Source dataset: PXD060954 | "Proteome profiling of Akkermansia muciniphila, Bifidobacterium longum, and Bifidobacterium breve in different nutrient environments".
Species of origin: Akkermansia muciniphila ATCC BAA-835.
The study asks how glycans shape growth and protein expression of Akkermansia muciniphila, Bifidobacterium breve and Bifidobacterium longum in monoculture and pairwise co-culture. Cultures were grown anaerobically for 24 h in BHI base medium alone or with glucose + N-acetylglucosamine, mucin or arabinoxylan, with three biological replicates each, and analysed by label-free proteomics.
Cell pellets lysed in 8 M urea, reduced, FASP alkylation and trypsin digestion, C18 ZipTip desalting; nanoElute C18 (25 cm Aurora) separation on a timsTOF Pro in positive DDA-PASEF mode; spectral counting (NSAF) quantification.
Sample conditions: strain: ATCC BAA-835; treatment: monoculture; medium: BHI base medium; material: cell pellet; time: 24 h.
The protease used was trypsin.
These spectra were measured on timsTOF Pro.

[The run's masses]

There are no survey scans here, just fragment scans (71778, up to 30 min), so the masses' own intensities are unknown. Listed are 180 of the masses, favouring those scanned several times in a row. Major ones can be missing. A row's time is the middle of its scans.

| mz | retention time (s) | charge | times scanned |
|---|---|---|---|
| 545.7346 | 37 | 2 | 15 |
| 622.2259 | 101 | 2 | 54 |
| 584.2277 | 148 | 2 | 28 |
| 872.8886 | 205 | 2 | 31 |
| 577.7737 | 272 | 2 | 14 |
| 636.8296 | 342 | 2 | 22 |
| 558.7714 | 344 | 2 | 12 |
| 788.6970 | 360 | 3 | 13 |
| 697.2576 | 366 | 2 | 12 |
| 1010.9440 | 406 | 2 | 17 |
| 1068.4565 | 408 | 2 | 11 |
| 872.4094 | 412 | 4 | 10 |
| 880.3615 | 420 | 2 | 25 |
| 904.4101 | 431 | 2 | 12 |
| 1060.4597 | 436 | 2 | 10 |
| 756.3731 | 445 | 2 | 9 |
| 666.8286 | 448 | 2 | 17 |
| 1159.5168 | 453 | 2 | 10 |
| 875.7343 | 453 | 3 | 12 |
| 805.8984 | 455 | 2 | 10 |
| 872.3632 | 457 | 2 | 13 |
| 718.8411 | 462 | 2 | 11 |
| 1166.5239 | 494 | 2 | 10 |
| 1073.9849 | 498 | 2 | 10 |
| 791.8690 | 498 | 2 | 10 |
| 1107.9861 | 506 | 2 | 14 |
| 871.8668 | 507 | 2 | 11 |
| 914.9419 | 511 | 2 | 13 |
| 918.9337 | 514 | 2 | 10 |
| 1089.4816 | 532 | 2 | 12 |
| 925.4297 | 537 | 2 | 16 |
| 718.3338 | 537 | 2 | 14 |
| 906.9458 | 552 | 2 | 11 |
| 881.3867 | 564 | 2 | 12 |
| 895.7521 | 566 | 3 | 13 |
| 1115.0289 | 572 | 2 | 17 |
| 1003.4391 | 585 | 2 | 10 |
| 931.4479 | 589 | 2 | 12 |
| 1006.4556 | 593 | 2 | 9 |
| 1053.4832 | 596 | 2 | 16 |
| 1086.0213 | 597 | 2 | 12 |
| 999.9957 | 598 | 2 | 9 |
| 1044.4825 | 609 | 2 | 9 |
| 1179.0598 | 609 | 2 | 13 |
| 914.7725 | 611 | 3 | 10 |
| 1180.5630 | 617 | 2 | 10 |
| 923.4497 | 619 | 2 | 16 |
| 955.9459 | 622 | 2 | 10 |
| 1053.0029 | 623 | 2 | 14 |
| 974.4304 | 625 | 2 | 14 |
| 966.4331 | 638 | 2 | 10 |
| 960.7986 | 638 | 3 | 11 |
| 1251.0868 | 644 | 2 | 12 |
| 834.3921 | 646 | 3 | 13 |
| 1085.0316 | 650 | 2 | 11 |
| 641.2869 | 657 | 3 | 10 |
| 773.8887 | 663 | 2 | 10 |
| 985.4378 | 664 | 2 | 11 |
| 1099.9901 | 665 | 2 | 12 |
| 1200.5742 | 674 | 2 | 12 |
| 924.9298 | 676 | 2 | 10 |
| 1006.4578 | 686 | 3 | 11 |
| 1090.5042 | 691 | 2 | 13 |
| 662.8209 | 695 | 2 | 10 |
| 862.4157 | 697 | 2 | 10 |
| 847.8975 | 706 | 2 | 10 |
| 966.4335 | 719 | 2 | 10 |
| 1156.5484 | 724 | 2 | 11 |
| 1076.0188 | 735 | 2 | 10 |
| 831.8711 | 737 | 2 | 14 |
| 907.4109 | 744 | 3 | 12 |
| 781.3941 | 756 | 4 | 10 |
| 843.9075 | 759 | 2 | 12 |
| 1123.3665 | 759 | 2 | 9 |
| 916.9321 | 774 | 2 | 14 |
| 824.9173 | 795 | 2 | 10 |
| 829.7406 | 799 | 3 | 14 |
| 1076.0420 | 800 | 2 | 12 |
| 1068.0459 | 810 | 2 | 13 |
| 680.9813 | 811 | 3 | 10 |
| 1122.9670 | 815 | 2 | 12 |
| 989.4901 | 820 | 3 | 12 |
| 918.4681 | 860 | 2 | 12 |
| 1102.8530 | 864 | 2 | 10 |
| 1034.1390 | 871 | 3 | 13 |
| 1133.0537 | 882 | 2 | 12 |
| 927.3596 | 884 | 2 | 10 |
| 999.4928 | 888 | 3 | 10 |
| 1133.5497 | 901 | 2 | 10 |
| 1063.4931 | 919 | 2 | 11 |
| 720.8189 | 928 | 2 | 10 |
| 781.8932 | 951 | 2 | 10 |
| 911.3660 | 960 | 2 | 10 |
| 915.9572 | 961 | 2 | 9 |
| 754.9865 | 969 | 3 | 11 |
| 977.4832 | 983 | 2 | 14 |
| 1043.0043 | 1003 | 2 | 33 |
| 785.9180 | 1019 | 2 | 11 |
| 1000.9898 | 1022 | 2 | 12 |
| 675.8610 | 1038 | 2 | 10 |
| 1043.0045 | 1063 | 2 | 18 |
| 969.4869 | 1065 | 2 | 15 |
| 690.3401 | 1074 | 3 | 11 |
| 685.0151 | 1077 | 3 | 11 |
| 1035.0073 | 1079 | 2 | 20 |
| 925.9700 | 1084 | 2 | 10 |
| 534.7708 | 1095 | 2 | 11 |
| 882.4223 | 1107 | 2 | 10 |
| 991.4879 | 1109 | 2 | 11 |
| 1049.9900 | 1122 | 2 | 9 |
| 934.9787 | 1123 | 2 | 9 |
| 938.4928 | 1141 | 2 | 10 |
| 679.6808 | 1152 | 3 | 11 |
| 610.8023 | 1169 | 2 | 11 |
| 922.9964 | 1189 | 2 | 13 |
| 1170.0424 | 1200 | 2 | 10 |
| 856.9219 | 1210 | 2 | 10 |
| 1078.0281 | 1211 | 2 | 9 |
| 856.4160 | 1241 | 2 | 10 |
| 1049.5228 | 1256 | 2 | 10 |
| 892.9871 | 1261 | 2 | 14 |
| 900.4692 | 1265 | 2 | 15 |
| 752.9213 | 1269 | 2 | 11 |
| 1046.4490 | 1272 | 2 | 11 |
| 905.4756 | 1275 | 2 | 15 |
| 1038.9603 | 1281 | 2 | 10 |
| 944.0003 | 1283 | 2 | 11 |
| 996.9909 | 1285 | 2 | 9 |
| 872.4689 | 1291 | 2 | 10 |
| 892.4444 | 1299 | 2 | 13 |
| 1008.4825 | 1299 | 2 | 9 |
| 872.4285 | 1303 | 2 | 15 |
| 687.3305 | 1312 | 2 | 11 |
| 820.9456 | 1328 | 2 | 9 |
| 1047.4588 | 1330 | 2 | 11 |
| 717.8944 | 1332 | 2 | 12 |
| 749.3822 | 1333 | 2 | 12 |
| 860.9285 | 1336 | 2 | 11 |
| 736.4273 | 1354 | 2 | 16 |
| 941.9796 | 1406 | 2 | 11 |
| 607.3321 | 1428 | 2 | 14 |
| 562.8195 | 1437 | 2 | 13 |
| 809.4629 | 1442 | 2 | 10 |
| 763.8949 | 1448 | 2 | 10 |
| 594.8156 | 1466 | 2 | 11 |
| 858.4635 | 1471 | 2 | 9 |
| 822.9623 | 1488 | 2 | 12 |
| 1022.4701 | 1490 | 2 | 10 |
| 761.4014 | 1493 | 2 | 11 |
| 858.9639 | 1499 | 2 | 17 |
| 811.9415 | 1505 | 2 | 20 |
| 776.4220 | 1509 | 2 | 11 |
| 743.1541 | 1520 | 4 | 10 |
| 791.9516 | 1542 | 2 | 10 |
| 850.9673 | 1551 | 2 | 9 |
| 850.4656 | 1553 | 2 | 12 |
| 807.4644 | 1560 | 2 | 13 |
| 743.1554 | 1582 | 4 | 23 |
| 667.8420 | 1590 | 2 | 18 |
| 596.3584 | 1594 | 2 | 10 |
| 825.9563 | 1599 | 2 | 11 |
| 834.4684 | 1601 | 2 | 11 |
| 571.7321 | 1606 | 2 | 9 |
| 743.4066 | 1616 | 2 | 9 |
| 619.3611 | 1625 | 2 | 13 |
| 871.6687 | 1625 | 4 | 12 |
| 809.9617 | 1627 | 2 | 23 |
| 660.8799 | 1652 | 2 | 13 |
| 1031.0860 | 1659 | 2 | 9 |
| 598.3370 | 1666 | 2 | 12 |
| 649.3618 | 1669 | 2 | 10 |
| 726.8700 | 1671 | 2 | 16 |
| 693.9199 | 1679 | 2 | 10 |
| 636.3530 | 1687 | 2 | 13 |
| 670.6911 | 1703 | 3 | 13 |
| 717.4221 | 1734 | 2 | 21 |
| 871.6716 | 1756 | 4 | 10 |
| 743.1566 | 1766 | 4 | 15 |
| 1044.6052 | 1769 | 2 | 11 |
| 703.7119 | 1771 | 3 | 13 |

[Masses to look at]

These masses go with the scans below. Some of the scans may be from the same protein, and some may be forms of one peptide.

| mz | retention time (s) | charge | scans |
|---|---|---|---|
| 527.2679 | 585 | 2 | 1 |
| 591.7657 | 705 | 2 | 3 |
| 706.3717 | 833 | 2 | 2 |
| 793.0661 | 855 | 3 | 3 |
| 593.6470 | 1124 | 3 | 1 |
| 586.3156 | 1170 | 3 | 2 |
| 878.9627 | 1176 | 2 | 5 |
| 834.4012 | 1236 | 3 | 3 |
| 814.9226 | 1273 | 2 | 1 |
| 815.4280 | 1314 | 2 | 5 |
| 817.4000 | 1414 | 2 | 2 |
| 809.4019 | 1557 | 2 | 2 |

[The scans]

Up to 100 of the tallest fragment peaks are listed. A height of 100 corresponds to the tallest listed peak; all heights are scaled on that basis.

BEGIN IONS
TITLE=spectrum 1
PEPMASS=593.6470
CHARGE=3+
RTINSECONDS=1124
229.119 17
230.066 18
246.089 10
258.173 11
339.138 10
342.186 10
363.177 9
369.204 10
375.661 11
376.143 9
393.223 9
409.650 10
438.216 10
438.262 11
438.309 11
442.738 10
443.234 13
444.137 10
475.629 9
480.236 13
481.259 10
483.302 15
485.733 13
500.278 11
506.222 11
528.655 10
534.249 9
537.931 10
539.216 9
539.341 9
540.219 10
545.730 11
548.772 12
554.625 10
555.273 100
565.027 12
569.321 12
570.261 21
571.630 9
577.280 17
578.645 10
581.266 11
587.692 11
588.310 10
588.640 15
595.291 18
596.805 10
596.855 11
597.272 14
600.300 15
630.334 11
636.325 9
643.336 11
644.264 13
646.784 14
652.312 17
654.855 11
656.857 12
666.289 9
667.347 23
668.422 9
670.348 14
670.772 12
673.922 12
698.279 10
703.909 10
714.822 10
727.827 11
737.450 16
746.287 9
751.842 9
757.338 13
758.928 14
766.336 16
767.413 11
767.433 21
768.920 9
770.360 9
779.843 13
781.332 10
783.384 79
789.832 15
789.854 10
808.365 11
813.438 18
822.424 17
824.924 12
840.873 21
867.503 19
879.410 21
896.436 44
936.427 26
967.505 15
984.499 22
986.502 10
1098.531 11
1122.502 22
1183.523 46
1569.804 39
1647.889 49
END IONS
Ions assigned: b2 246.089, y5 555.273, y14++ 767.433, y7 783.384, y9 967.505, y15 1647.889
Putative IDs:
  MNEVKPIALDLSSYAK | good, 90%

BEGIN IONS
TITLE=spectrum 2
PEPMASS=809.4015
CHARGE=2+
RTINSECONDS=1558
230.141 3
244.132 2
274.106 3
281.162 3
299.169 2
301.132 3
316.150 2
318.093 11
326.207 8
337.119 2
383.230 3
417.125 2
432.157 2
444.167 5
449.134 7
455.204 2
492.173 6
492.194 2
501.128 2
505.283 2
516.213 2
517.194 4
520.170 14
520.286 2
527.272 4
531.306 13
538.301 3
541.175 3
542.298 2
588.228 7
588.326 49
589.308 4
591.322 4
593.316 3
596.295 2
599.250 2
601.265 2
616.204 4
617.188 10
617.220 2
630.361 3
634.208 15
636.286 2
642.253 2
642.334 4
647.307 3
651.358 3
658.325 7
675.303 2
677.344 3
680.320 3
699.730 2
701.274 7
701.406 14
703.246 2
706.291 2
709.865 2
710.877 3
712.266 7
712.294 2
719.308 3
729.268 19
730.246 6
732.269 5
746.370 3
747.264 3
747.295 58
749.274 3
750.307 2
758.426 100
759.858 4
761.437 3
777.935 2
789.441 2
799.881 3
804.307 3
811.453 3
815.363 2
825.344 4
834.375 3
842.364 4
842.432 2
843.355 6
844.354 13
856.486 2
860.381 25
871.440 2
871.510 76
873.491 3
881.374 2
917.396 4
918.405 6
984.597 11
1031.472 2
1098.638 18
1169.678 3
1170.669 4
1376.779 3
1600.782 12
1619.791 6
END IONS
Ions assigned: int. ANL 299.169, int. GGW 301.132, b3 318.093, int. DMAN 432.157, b4 449.134, a5 492.173, b5 520.170, y4 531.306, y5 588.326, b6-H2O 616.204, b6-NH3 617.188, b6 634.208, y6 701.406, b7 747.295, y7 758.426, b8-H2O 842.364, b8-NH3 843.355, b8 860.381, y8 871.510, b9 917.396, y9 984.597, y10 1098.638, y11 1169.678
Putative IDs:
  DSDMANLIGLGGWIR | firm, 99%

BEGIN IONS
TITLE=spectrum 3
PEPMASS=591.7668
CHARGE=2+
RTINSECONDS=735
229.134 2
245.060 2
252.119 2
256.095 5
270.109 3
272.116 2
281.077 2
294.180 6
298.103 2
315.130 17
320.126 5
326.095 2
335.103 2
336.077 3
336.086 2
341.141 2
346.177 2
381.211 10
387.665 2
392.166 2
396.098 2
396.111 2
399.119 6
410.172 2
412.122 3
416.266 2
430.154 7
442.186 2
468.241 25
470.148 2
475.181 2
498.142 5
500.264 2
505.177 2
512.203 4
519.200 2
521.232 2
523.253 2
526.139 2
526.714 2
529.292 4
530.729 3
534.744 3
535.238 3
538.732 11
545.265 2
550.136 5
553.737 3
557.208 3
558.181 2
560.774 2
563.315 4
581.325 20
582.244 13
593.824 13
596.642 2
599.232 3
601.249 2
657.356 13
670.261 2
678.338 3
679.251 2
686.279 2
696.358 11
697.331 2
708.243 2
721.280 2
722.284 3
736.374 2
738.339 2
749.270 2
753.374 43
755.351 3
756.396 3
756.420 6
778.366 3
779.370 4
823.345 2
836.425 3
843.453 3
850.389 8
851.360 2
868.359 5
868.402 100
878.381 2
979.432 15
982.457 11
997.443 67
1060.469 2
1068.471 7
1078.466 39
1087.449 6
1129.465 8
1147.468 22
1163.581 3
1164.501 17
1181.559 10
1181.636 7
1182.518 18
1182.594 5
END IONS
Ions assigned: y2 294.180, b3-NH3 298.103, b3 315.130, y3 381.211, b4 430.154, y4 468.241, b5-NH3 470.148, y10++ 534.744, y5-H2O 563.315, y5 581.325, y6-H2O 678.338, y6 696.358, y7 753.374, y8-H2O 850.389, y8 868.402, y9-H2O 979.432, y9 997.443, y10 1068.471, prec 1182.518
Putative IDs:
  NAEDGDLSSFK | firm, 99%

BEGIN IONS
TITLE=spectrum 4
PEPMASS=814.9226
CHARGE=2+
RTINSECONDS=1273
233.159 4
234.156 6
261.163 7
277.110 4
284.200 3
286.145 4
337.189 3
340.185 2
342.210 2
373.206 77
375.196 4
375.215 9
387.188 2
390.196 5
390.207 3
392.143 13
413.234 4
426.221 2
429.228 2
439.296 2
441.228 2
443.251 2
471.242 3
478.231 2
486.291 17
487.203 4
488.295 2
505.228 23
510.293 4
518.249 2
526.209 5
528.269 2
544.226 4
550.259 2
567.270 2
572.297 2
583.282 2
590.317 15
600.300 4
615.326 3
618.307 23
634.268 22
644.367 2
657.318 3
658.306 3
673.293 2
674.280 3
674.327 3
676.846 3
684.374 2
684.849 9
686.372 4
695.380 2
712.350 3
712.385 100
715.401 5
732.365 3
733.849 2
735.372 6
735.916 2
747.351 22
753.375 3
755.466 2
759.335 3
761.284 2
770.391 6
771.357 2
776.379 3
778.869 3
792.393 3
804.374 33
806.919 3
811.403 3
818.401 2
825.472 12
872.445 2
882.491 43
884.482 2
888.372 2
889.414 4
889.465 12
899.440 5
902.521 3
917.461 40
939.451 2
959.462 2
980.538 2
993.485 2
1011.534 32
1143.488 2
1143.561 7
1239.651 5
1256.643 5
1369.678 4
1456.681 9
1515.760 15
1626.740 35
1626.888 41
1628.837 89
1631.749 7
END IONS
Ions assigned: b2 261.163, int. LPE 340.185, y3 373.206, b3 390.207, int. FED 392.143, y7++ 413.234, y4 486.291, int. EDLE 487.203, b4 505.228, a5 590.317, b5-H2O 600.300, y5 615.326, b5 618.307, y12++ 684.849, y6 712.385, b6 747.351, a7 776.379, b7 804.374, y7 825.472, y8 882.491, a8 889.465, b8-H2O 899.440, b8 917.461, y9 1011.534, b10 1143.561, y11 1239.651, b11 1256.643, y13 1515.760, prec 1628.837
Putative IDs:
  IFEDLEGLPEIPEK | firm, 99%

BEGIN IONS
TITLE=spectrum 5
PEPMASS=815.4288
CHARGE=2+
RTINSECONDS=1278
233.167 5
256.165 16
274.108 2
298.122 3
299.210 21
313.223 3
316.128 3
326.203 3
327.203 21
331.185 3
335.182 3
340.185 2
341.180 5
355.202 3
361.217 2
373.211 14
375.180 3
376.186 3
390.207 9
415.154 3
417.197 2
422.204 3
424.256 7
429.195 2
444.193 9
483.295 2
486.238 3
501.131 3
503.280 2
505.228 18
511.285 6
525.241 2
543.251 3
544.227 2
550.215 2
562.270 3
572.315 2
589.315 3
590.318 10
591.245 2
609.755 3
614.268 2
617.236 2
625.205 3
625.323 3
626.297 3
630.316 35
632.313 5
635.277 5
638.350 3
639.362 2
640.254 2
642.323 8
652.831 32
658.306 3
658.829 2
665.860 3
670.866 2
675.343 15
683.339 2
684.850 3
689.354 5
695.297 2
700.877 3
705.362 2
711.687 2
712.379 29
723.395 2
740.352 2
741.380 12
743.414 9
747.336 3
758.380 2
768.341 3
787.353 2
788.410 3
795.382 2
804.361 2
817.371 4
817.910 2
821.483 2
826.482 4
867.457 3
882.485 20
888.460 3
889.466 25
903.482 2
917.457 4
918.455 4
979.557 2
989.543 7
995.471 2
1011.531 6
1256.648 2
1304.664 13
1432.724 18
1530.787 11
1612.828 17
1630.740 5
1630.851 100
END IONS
Ions assigned: a2 233.167, y3-H2O 355.202, y3 373.211, b3 390.207, b4 505.228, y12++ 684.850, y6 712.379, y13++ 758.380, b7 804.361, y8 882.485, a8 889.466, b8 917.457, b8 isotope 918.455, y9 1011.531, b11 1256.648
Putative IDs:
  IFEDLEGLPEIPEK as its M+1 isotope | good, 90%

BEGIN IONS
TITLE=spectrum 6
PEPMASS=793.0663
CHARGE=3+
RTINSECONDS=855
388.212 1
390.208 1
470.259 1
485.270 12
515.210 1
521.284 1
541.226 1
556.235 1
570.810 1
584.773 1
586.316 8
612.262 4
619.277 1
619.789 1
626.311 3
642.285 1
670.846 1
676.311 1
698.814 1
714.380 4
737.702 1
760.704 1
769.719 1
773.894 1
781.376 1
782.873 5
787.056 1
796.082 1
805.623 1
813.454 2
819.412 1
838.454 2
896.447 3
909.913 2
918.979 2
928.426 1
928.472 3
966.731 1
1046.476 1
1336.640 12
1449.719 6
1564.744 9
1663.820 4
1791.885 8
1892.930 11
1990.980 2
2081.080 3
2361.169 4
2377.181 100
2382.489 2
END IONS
Ions assigned: y4 388.212, y5 485.270, y10++ 521.284, b5 541.226, y11++ 570.810, y6 586.316, b6 612.262, b12++ 619.277, int. PEKEAA 626.311, y7 714.380, b15++ 782.873, prec-H2O+++ 787.056, y8 813.454, b17++ 896.447, y18++ 918.979, y9 928.472, b13 1336.640, b14 1449.719, b15 1564.744, b16 1663.820, b17 1791.885, b18 1892.930, y20 2081.080, prec 2377.181
Putative IDs:
  APQEDAPEKEAAVLDVQTPPSGK | firm, 99%

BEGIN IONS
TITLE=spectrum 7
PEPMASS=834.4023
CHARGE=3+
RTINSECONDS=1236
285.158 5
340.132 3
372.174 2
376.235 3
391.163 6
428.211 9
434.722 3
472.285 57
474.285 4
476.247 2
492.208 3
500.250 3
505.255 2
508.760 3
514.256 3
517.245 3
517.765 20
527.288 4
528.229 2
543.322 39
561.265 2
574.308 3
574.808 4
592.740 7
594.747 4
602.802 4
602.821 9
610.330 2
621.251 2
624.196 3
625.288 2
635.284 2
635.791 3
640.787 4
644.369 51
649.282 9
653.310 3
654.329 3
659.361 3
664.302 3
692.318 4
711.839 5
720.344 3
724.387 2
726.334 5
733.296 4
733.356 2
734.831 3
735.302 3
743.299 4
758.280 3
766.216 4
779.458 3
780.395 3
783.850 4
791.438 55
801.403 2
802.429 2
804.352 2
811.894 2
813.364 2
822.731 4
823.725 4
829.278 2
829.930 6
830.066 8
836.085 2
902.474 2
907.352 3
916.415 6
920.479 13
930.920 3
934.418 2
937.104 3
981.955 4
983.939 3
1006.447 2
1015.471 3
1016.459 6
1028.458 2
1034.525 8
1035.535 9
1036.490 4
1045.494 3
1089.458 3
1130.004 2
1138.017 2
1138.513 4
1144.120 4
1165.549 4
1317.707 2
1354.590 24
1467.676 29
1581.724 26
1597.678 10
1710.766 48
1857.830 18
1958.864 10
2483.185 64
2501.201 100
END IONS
Ions assigned: int. EEL 372.174, int. NEF 391.163, y4 472.285, int. NEFT 492.208, y9-H2O++ 508.760, y9++ 517.765, b9++ 528.229, y5 543.322, y10++ 574.308, y10++ isotope 574.808, b10++ 592.740, y11++ 602.821, y6 644.369, b11++ 649.282, y12++ 659.361, y7 791.438, y8-H2O 902.474, y8 920.479, b18-H2O++ 1006.447, b18++ 1015.471, y9 1034.525, y9 isotope 1035.535, y20++ 1138.017, y20++ isotope 1138.513, y12 1317.707, b12 1354.590, b13 1467.676, b14 1581.724, b15 1710.766, b16 1857.830, b17 1958.864, prec 2501.201
Putative IDs:
  LLDDSHMNEELGINEFTAPSIR | firm, 99%

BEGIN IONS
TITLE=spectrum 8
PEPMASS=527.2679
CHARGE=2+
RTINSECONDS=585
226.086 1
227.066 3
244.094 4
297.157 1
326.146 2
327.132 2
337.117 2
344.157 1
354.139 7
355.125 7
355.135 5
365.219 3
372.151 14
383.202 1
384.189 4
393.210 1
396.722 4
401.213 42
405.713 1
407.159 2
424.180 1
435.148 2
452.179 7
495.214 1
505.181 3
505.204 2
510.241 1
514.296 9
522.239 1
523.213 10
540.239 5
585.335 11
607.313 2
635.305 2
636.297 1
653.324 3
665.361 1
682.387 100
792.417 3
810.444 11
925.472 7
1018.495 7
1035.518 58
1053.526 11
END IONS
Ions assigned: b2-NH3 227.066, b2 244.094, int. QPA 297.157, a3 344.157, b3-H2O 354.139, b3-NH3 355.125, b3 372.151, y3-H2O 383.202, y3-NH3 384.189, y7-H2O++ 396.722, y3 401.213, b4-NH3 452.179, y4 514.296, b5-NH3 523.213, b5 540.239, y5 585.335, b6-NH3 636.297, b6 653.324, y6-NH3 665.361, y6 682.387, y7 810.444, y8 925.472, prec 1053.526
Putative IDs:
  QDQPAIPER | firm, 99%

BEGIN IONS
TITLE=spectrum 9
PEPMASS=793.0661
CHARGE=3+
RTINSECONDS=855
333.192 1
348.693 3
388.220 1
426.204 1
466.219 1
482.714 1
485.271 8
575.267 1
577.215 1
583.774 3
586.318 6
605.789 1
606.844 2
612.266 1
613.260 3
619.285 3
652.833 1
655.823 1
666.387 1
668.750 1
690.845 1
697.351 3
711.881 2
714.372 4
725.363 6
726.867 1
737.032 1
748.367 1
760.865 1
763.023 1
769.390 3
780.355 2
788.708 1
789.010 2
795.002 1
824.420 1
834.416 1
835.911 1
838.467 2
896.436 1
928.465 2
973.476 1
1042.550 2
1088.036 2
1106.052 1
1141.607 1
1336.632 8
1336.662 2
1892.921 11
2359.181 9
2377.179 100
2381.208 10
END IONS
The same precursor as scan 6 and at about the same time. Shared peaks include scan 6's b13, b17++, b18, y4, y5, y6, y7 and y9.
Ions assigned: y7-H2O++ 348.693, y4 388.220, b4 426.204, y5 485.271, b11-NH3++ 575.267, b11++ 583.774, y6 586.318, b6 612.266, b12++ 619.285, y7-NH3 697.351, y7 714.372, b14++ 725.363, y21+++ 737.032, y22+++ 769.390, b17++ 896.436, y9 928.465, b13 1336.632, b18 1892.921, prec 2377.179
Putative IDs:
  APQEDAPEKEAAVLDVQTPPSGK | good, 90%

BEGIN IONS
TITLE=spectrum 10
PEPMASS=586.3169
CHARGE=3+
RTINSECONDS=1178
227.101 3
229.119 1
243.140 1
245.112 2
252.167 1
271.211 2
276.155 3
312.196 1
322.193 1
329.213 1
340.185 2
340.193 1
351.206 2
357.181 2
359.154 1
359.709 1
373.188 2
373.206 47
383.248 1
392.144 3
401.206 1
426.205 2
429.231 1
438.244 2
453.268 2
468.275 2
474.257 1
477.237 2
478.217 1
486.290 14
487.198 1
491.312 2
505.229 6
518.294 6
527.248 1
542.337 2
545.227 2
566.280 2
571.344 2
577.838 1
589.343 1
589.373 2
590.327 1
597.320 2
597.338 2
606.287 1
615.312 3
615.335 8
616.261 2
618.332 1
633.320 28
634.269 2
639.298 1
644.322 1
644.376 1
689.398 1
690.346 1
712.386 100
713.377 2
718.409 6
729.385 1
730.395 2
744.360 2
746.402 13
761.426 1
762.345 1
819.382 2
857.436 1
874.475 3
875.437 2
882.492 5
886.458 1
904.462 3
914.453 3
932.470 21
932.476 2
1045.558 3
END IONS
Against scan 4, the neutral mass is about 128.10 Da heavier. The peaks in common include scan 4's y3, y4, y5, y6 and y8. Shifted by that mass: that scan's b3 to 518.294 (b4 here), b4 to 633.320 (b5 here), b5 to 746.402 (b6 here), b6 to 875.437 (b7 here), b7 to 932.470 (b8 here).
Ions assigned: int. PE 227.101, int. DL 229.119, y2 276.155, int. LPE 340.185, y3 373.206, int. FED 392.144, b7-H2O++ 429.231, int. LPEI 453.268, y4-H2O 468.275, y4 486.290, int. EDLE 487.198, int. IFED 505.229, b4 518.294, int. PEIPE 566.280, y5-H2O 597.320, b5-H2O 615.312, y5 615.335, b5 633.320, y6 712.386, a6 718.409, b6-NH3 729.385, b6 746.402, b7-H2O 857.436, b7 875.437, y8 882.492, b8-H2O 914.453, b8 932.470, b9 1045.558
Putative IDs:
  KIFEDLEGLPEIPEK | firm, 99%

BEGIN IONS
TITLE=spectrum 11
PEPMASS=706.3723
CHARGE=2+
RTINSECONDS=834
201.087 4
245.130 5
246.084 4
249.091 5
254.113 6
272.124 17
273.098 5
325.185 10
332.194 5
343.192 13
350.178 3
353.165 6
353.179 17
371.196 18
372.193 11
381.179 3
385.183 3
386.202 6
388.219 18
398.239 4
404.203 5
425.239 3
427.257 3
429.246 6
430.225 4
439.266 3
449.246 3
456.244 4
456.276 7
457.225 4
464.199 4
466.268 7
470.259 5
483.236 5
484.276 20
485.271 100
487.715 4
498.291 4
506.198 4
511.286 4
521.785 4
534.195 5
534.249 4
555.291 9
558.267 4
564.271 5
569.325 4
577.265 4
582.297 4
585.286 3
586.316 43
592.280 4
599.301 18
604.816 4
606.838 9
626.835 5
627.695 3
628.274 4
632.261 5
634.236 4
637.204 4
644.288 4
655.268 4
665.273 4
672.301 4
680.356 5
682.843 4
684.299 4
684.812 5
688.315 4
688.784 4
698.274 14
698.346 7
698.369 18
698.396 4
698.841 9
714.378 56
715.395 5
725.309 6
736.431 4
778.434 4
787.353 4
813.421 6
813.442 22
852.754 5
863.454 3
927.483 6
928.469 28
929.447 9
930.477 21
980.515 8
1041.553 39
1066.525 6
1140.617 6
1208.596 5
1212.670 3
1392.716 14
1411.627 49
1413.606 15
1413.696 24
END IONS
Against scan 9, this peptide measures about 965.45 Da lighter. The peaks in common include that scan's y4, y5, y6, y7 and y9. Moved by the same mass: that scan's b18 to 927.483 (b9 here).
Ions assigned: b2 201.087, b3-H2O 254.113, b3 272.124, b4-H2O 353.179, b4 371.196, y4 388.219, int. VLDV 427.257, int. LDVQ 456.244, b5-H2O 466.268, b5 484.276, y5 485.271, y6 586.316, b6 599.301, b7-H2O 680.356, b7 698.369, y7 714.378, y8 813.442, b9 927.483, y9 928.469, y10 1041.553, y11 1140.617, b12 1208.596
Putative IDs:
  EAAVLDVQTPPSGK | firm, 99%

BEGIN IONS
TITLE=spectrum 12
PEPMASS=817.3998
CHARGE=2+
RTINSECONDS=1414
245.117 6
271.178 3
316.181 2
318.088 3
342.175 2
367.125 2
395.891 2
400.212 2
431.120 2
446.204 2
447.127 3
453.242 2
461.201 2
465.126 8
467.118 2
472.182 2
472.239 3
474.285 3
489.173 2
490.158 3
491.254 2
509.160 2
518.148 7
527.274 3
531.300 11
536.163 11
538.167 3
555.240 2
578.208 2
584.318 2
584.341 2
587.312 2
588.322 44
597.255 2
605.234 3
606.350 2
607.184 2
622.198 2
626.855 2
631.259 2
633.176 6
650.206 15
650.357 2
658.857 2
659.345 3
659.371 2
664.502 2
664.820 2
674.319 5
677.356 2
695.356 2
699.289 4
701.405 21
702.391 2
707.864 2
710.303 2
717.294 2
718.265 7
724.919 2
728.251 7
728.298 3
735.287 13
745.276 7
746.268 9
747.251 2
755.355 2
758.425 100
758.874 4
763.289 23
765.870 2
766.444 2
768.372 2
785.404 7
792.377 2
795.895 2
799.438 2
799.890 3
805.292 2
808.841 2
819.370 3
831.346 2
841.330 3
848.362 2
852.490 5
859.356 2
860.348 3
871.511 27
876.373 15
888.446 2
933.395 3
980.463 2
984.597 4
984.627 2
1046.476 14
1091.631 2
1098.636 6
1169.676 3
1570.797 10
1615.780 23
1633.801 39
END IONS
Against scan 2, the neutral mass is about 16.00 Da heavier. Shared peaks include that scan's y4, y5, y6, y7, y8, y9, y10 and y11. Moved by the same mass: scan 2's b4 to 465.126, b5 to 536.163, b6 to 650.206, b7 to 763.289, b8 to 876.373.
Ions assigned: y2-NH3 271.178, b3 318.088, int. M[Oxidation]ANL 446.204, b4 465.126, y3 474.285, b5-H2O 518.148, y4 531.300, b5 536.163, y5 588.322, y12-CH4SO++ 626.855, b6-NH3 633.176, b6 650.206, y12++ 658.857, b7-CH4SO 699.289, y6 701.405, y13-NH3++ 707.864, b7-H2O 745.276, b7-NH3 746.268, y7 758.425, b7 763.289, prec-CH4SO++ 785.404, y8 871.511, b8 876.373, b9 933.395, y9 984.597, b10 1046.476, y10 1098.636, y11 1169.676, prec 1633.801
Putative IDs:
  DSDM[Oxidation]ANLIGLGGWIR | firm, 99%

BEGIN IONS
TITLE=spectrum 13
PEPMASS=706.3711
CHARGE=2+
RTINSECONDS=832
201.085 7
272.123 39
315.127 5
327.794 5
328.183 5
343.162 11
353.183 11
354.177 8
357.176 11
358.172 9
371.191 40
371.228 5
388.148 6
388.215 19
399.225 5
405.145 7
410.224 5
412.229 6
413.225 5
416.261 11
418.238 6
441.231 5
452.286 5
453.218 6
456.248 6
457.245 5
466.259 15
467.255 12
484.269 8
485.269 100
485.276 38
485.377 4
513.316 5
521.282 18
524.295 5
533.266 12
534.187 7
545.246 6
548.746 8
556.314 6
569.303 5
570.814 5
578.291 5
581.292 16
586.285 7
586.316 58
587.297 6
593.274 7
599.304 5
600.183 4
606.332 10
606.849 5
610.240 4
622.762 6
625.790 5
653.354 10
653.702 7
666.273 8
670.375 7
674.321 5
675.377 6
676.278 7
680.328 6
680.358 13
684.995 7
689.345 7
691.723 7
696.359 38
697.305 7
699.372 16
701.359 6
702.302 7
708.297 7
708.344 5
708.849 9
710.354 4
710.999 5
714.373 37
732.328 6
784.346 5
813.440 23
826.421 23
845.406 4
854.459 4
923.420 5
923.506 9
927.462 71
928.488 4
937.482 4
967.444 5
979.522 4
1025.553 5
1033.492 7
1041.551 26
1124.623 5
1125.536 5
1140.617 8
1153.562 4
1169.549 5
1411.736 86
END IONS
The same precursor as scan 11 and at about the same time. The peaks in common include scan 11's b9, y4, y5, y6, y7, y8, y10 and y11.
Ions assigned: b2 201.085, b3 272.123, int. VLD 328.183, int. DVQ 343.162, b4-H2O 353.183, b4 371.191, y4 388.215, b5-H2O 466.259, y5-H2O 467.255, b5 484.269, y5 485.269, y10++ 521.282, y11++ 570.814, b6-H2O 581.292, y6 586.316, b6 599.304, y12++ 606.332, b7-H2O 680.358, y7-H2O 696.359, y7 714.373, y8 813.440, b8 826.421, b9 927.462, y10 1041.551, y11 1140.617, prec 1411.736
Putative IDs:
  EAAVLDVQTPPSGK | firm, 99%

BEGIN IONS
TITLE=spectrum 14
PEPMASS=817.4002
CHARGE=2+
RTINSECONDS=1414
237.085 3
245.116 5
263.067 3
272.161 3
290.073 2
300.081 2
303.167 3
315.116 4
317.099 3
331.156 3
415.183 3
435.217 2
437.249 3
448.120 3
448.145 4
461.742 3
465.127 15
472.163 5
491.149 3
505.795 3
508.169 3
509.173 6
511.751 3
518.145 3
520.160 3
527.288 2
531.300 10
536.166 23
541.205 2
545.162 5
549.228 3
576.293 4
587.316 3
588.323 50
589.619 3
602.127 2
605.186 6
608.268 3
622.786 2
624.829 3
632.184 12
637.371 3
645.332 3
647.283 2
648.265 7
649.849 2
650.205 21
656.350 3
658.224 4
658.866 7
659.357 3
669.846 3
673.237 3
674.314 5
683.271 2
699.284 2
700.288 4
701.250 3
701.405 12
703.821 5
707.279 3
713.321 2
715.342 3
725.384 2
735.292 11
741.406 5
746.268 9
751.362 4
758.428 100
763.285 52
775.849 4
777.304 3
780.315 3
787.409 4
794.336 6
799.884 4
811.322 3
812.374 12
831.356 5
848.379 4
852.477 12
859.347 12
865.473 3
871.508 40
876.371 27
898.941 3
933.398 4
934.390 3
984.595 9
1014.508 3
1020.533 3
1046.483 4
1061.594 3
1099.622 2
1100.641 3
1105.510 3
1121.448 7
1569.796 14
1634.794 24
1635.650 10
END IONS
Same precursor as scan 12 and at about the same time. Recurring here: that scan's b10, y4, y5, y6, y7, y8, y9 and y12++.
Ions assigned: int. DM[Oxidation] 263.067, b3-H2O 300.081, int. DM[Oxidation]AN 448.145, b4 465.127, b5-CH4SO 472.163, a5 508.169, b5-H2O 518.145, y4 531.300, b5 536.166, y5 588.323, b6 650.205, y12++ 658.866, y6 701.405, a7 735.292, y7-NH3 741.406, b7-NH3 746.268, y7 758.428, b7 763.285, b8-CH4SO 812.374, a8 848.379, b8-NH3 859.347, y8 871.508, b8 876.371, b9 933.398, y9 984.595, b10 1046.483
Putative IDs:
  DSDM[Oxidation]ANLIGLGGWIR | firm, 99%

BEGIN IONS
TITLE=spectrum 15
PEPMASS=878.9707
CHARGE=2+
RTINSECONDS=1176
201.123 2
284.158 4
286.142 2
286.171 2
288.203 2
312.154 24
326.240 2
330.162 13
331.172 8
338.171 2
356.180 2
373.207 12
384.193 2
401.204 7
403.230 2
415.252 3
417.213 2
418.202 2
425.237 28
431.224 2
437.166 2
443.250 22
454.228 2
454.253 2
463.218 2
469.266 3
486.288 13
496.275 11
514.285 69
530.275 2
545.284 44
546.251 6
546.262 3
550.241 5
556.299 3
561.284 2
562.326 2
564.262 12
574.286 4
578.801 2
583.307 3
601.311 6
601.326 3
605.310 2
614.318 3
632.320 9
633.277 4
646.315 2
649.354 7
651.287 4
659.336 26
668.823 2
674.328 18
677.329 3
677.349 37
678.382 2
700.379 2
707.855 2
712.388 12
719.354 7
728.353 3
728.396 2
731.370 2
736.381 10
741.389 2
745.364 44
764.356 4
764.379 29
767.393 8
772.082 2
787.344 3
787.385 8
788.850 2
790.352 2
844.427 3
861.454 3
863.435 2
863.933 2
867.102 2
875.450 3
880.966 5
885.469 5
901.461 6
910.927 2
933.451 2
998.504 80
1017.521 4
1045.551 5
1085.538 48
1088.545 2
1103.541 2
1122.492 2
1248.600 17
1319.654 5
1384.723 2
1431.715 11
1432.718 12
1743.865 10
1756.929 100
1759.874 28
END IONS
Same neutral mass as scan 10, in a different charge state and at about the same time. Shared peaks include that scan's b7, b9, y3, y4 and y6.
Ions assigned: y3-NH3 356.180, y3 373.207, y4-NH3 469.266, y4 486.288, b9-H2O++ 514.285, y6 712.388, b6-H2O 728.396, b13++ 741.389, b7 875.450, b9 1045.551, b12 1384.723, prec 1756.929
Putative IDs:
  KIFEDLEGLPEIPEK | good, 90%

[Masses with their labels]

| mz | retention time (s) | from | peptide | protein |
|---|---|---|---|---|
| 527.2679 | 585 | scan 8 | QDQPAIPER | Secreted protein (B2UMM9) |
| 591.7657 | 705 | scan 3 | NAEDGDLSSFK | Secreted protein (B2UMM9) |
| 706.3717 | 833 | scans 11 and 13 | EAAVLDVQTPPSGK | Secreted protein (B2UMM9) |
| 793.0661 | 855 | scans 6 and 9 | APQEDAPEKEAAVLDVQTPPSGK | Secreted protein (B2UMM9) |
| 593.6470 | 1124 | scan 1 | MNEVKPIALDLSSYAK | Secreted protein (B2UMM9) |
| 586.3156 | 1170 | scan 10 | KIFEDLEGLPEIPEK | Secreted protein (B2UMM9) |
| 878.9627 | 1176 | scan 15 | KIFEDLEGLPEIPEK | Secreted protein (B2UMM9) |
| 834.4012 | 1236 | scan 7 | LLDDSHMNEELGINEFTAPSIR | Secreted protein (B2UMM9) |
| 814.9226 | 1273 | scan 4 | IFEDLEGLPEIPEK | Secreted protein (B2UMM9) |
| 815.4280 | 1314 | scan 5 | IFEDLEGLPEIPEK as its M+1 isotope | Secreted protein (B2UMM9) |
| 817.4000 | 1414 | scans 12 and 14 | DSDM[Oxidation]ANLIGLGGWIR | Secreted protein (B2UMM9) |
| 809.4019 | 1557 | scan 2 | DSDMANLIGLGGWIR | Secreted protein (B2UMM9) |

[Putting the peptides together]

- Scans 1, 2, 3, 4, 5, 6, 7, 8, 9, 10, 11, 12, 13, 14 and 15: 9 peptides of Secreted protein (Amuc_1767, B2UMM9). These scans cover residues 21-89, 126-141, 159-169 and 188-202 of its 296 residues.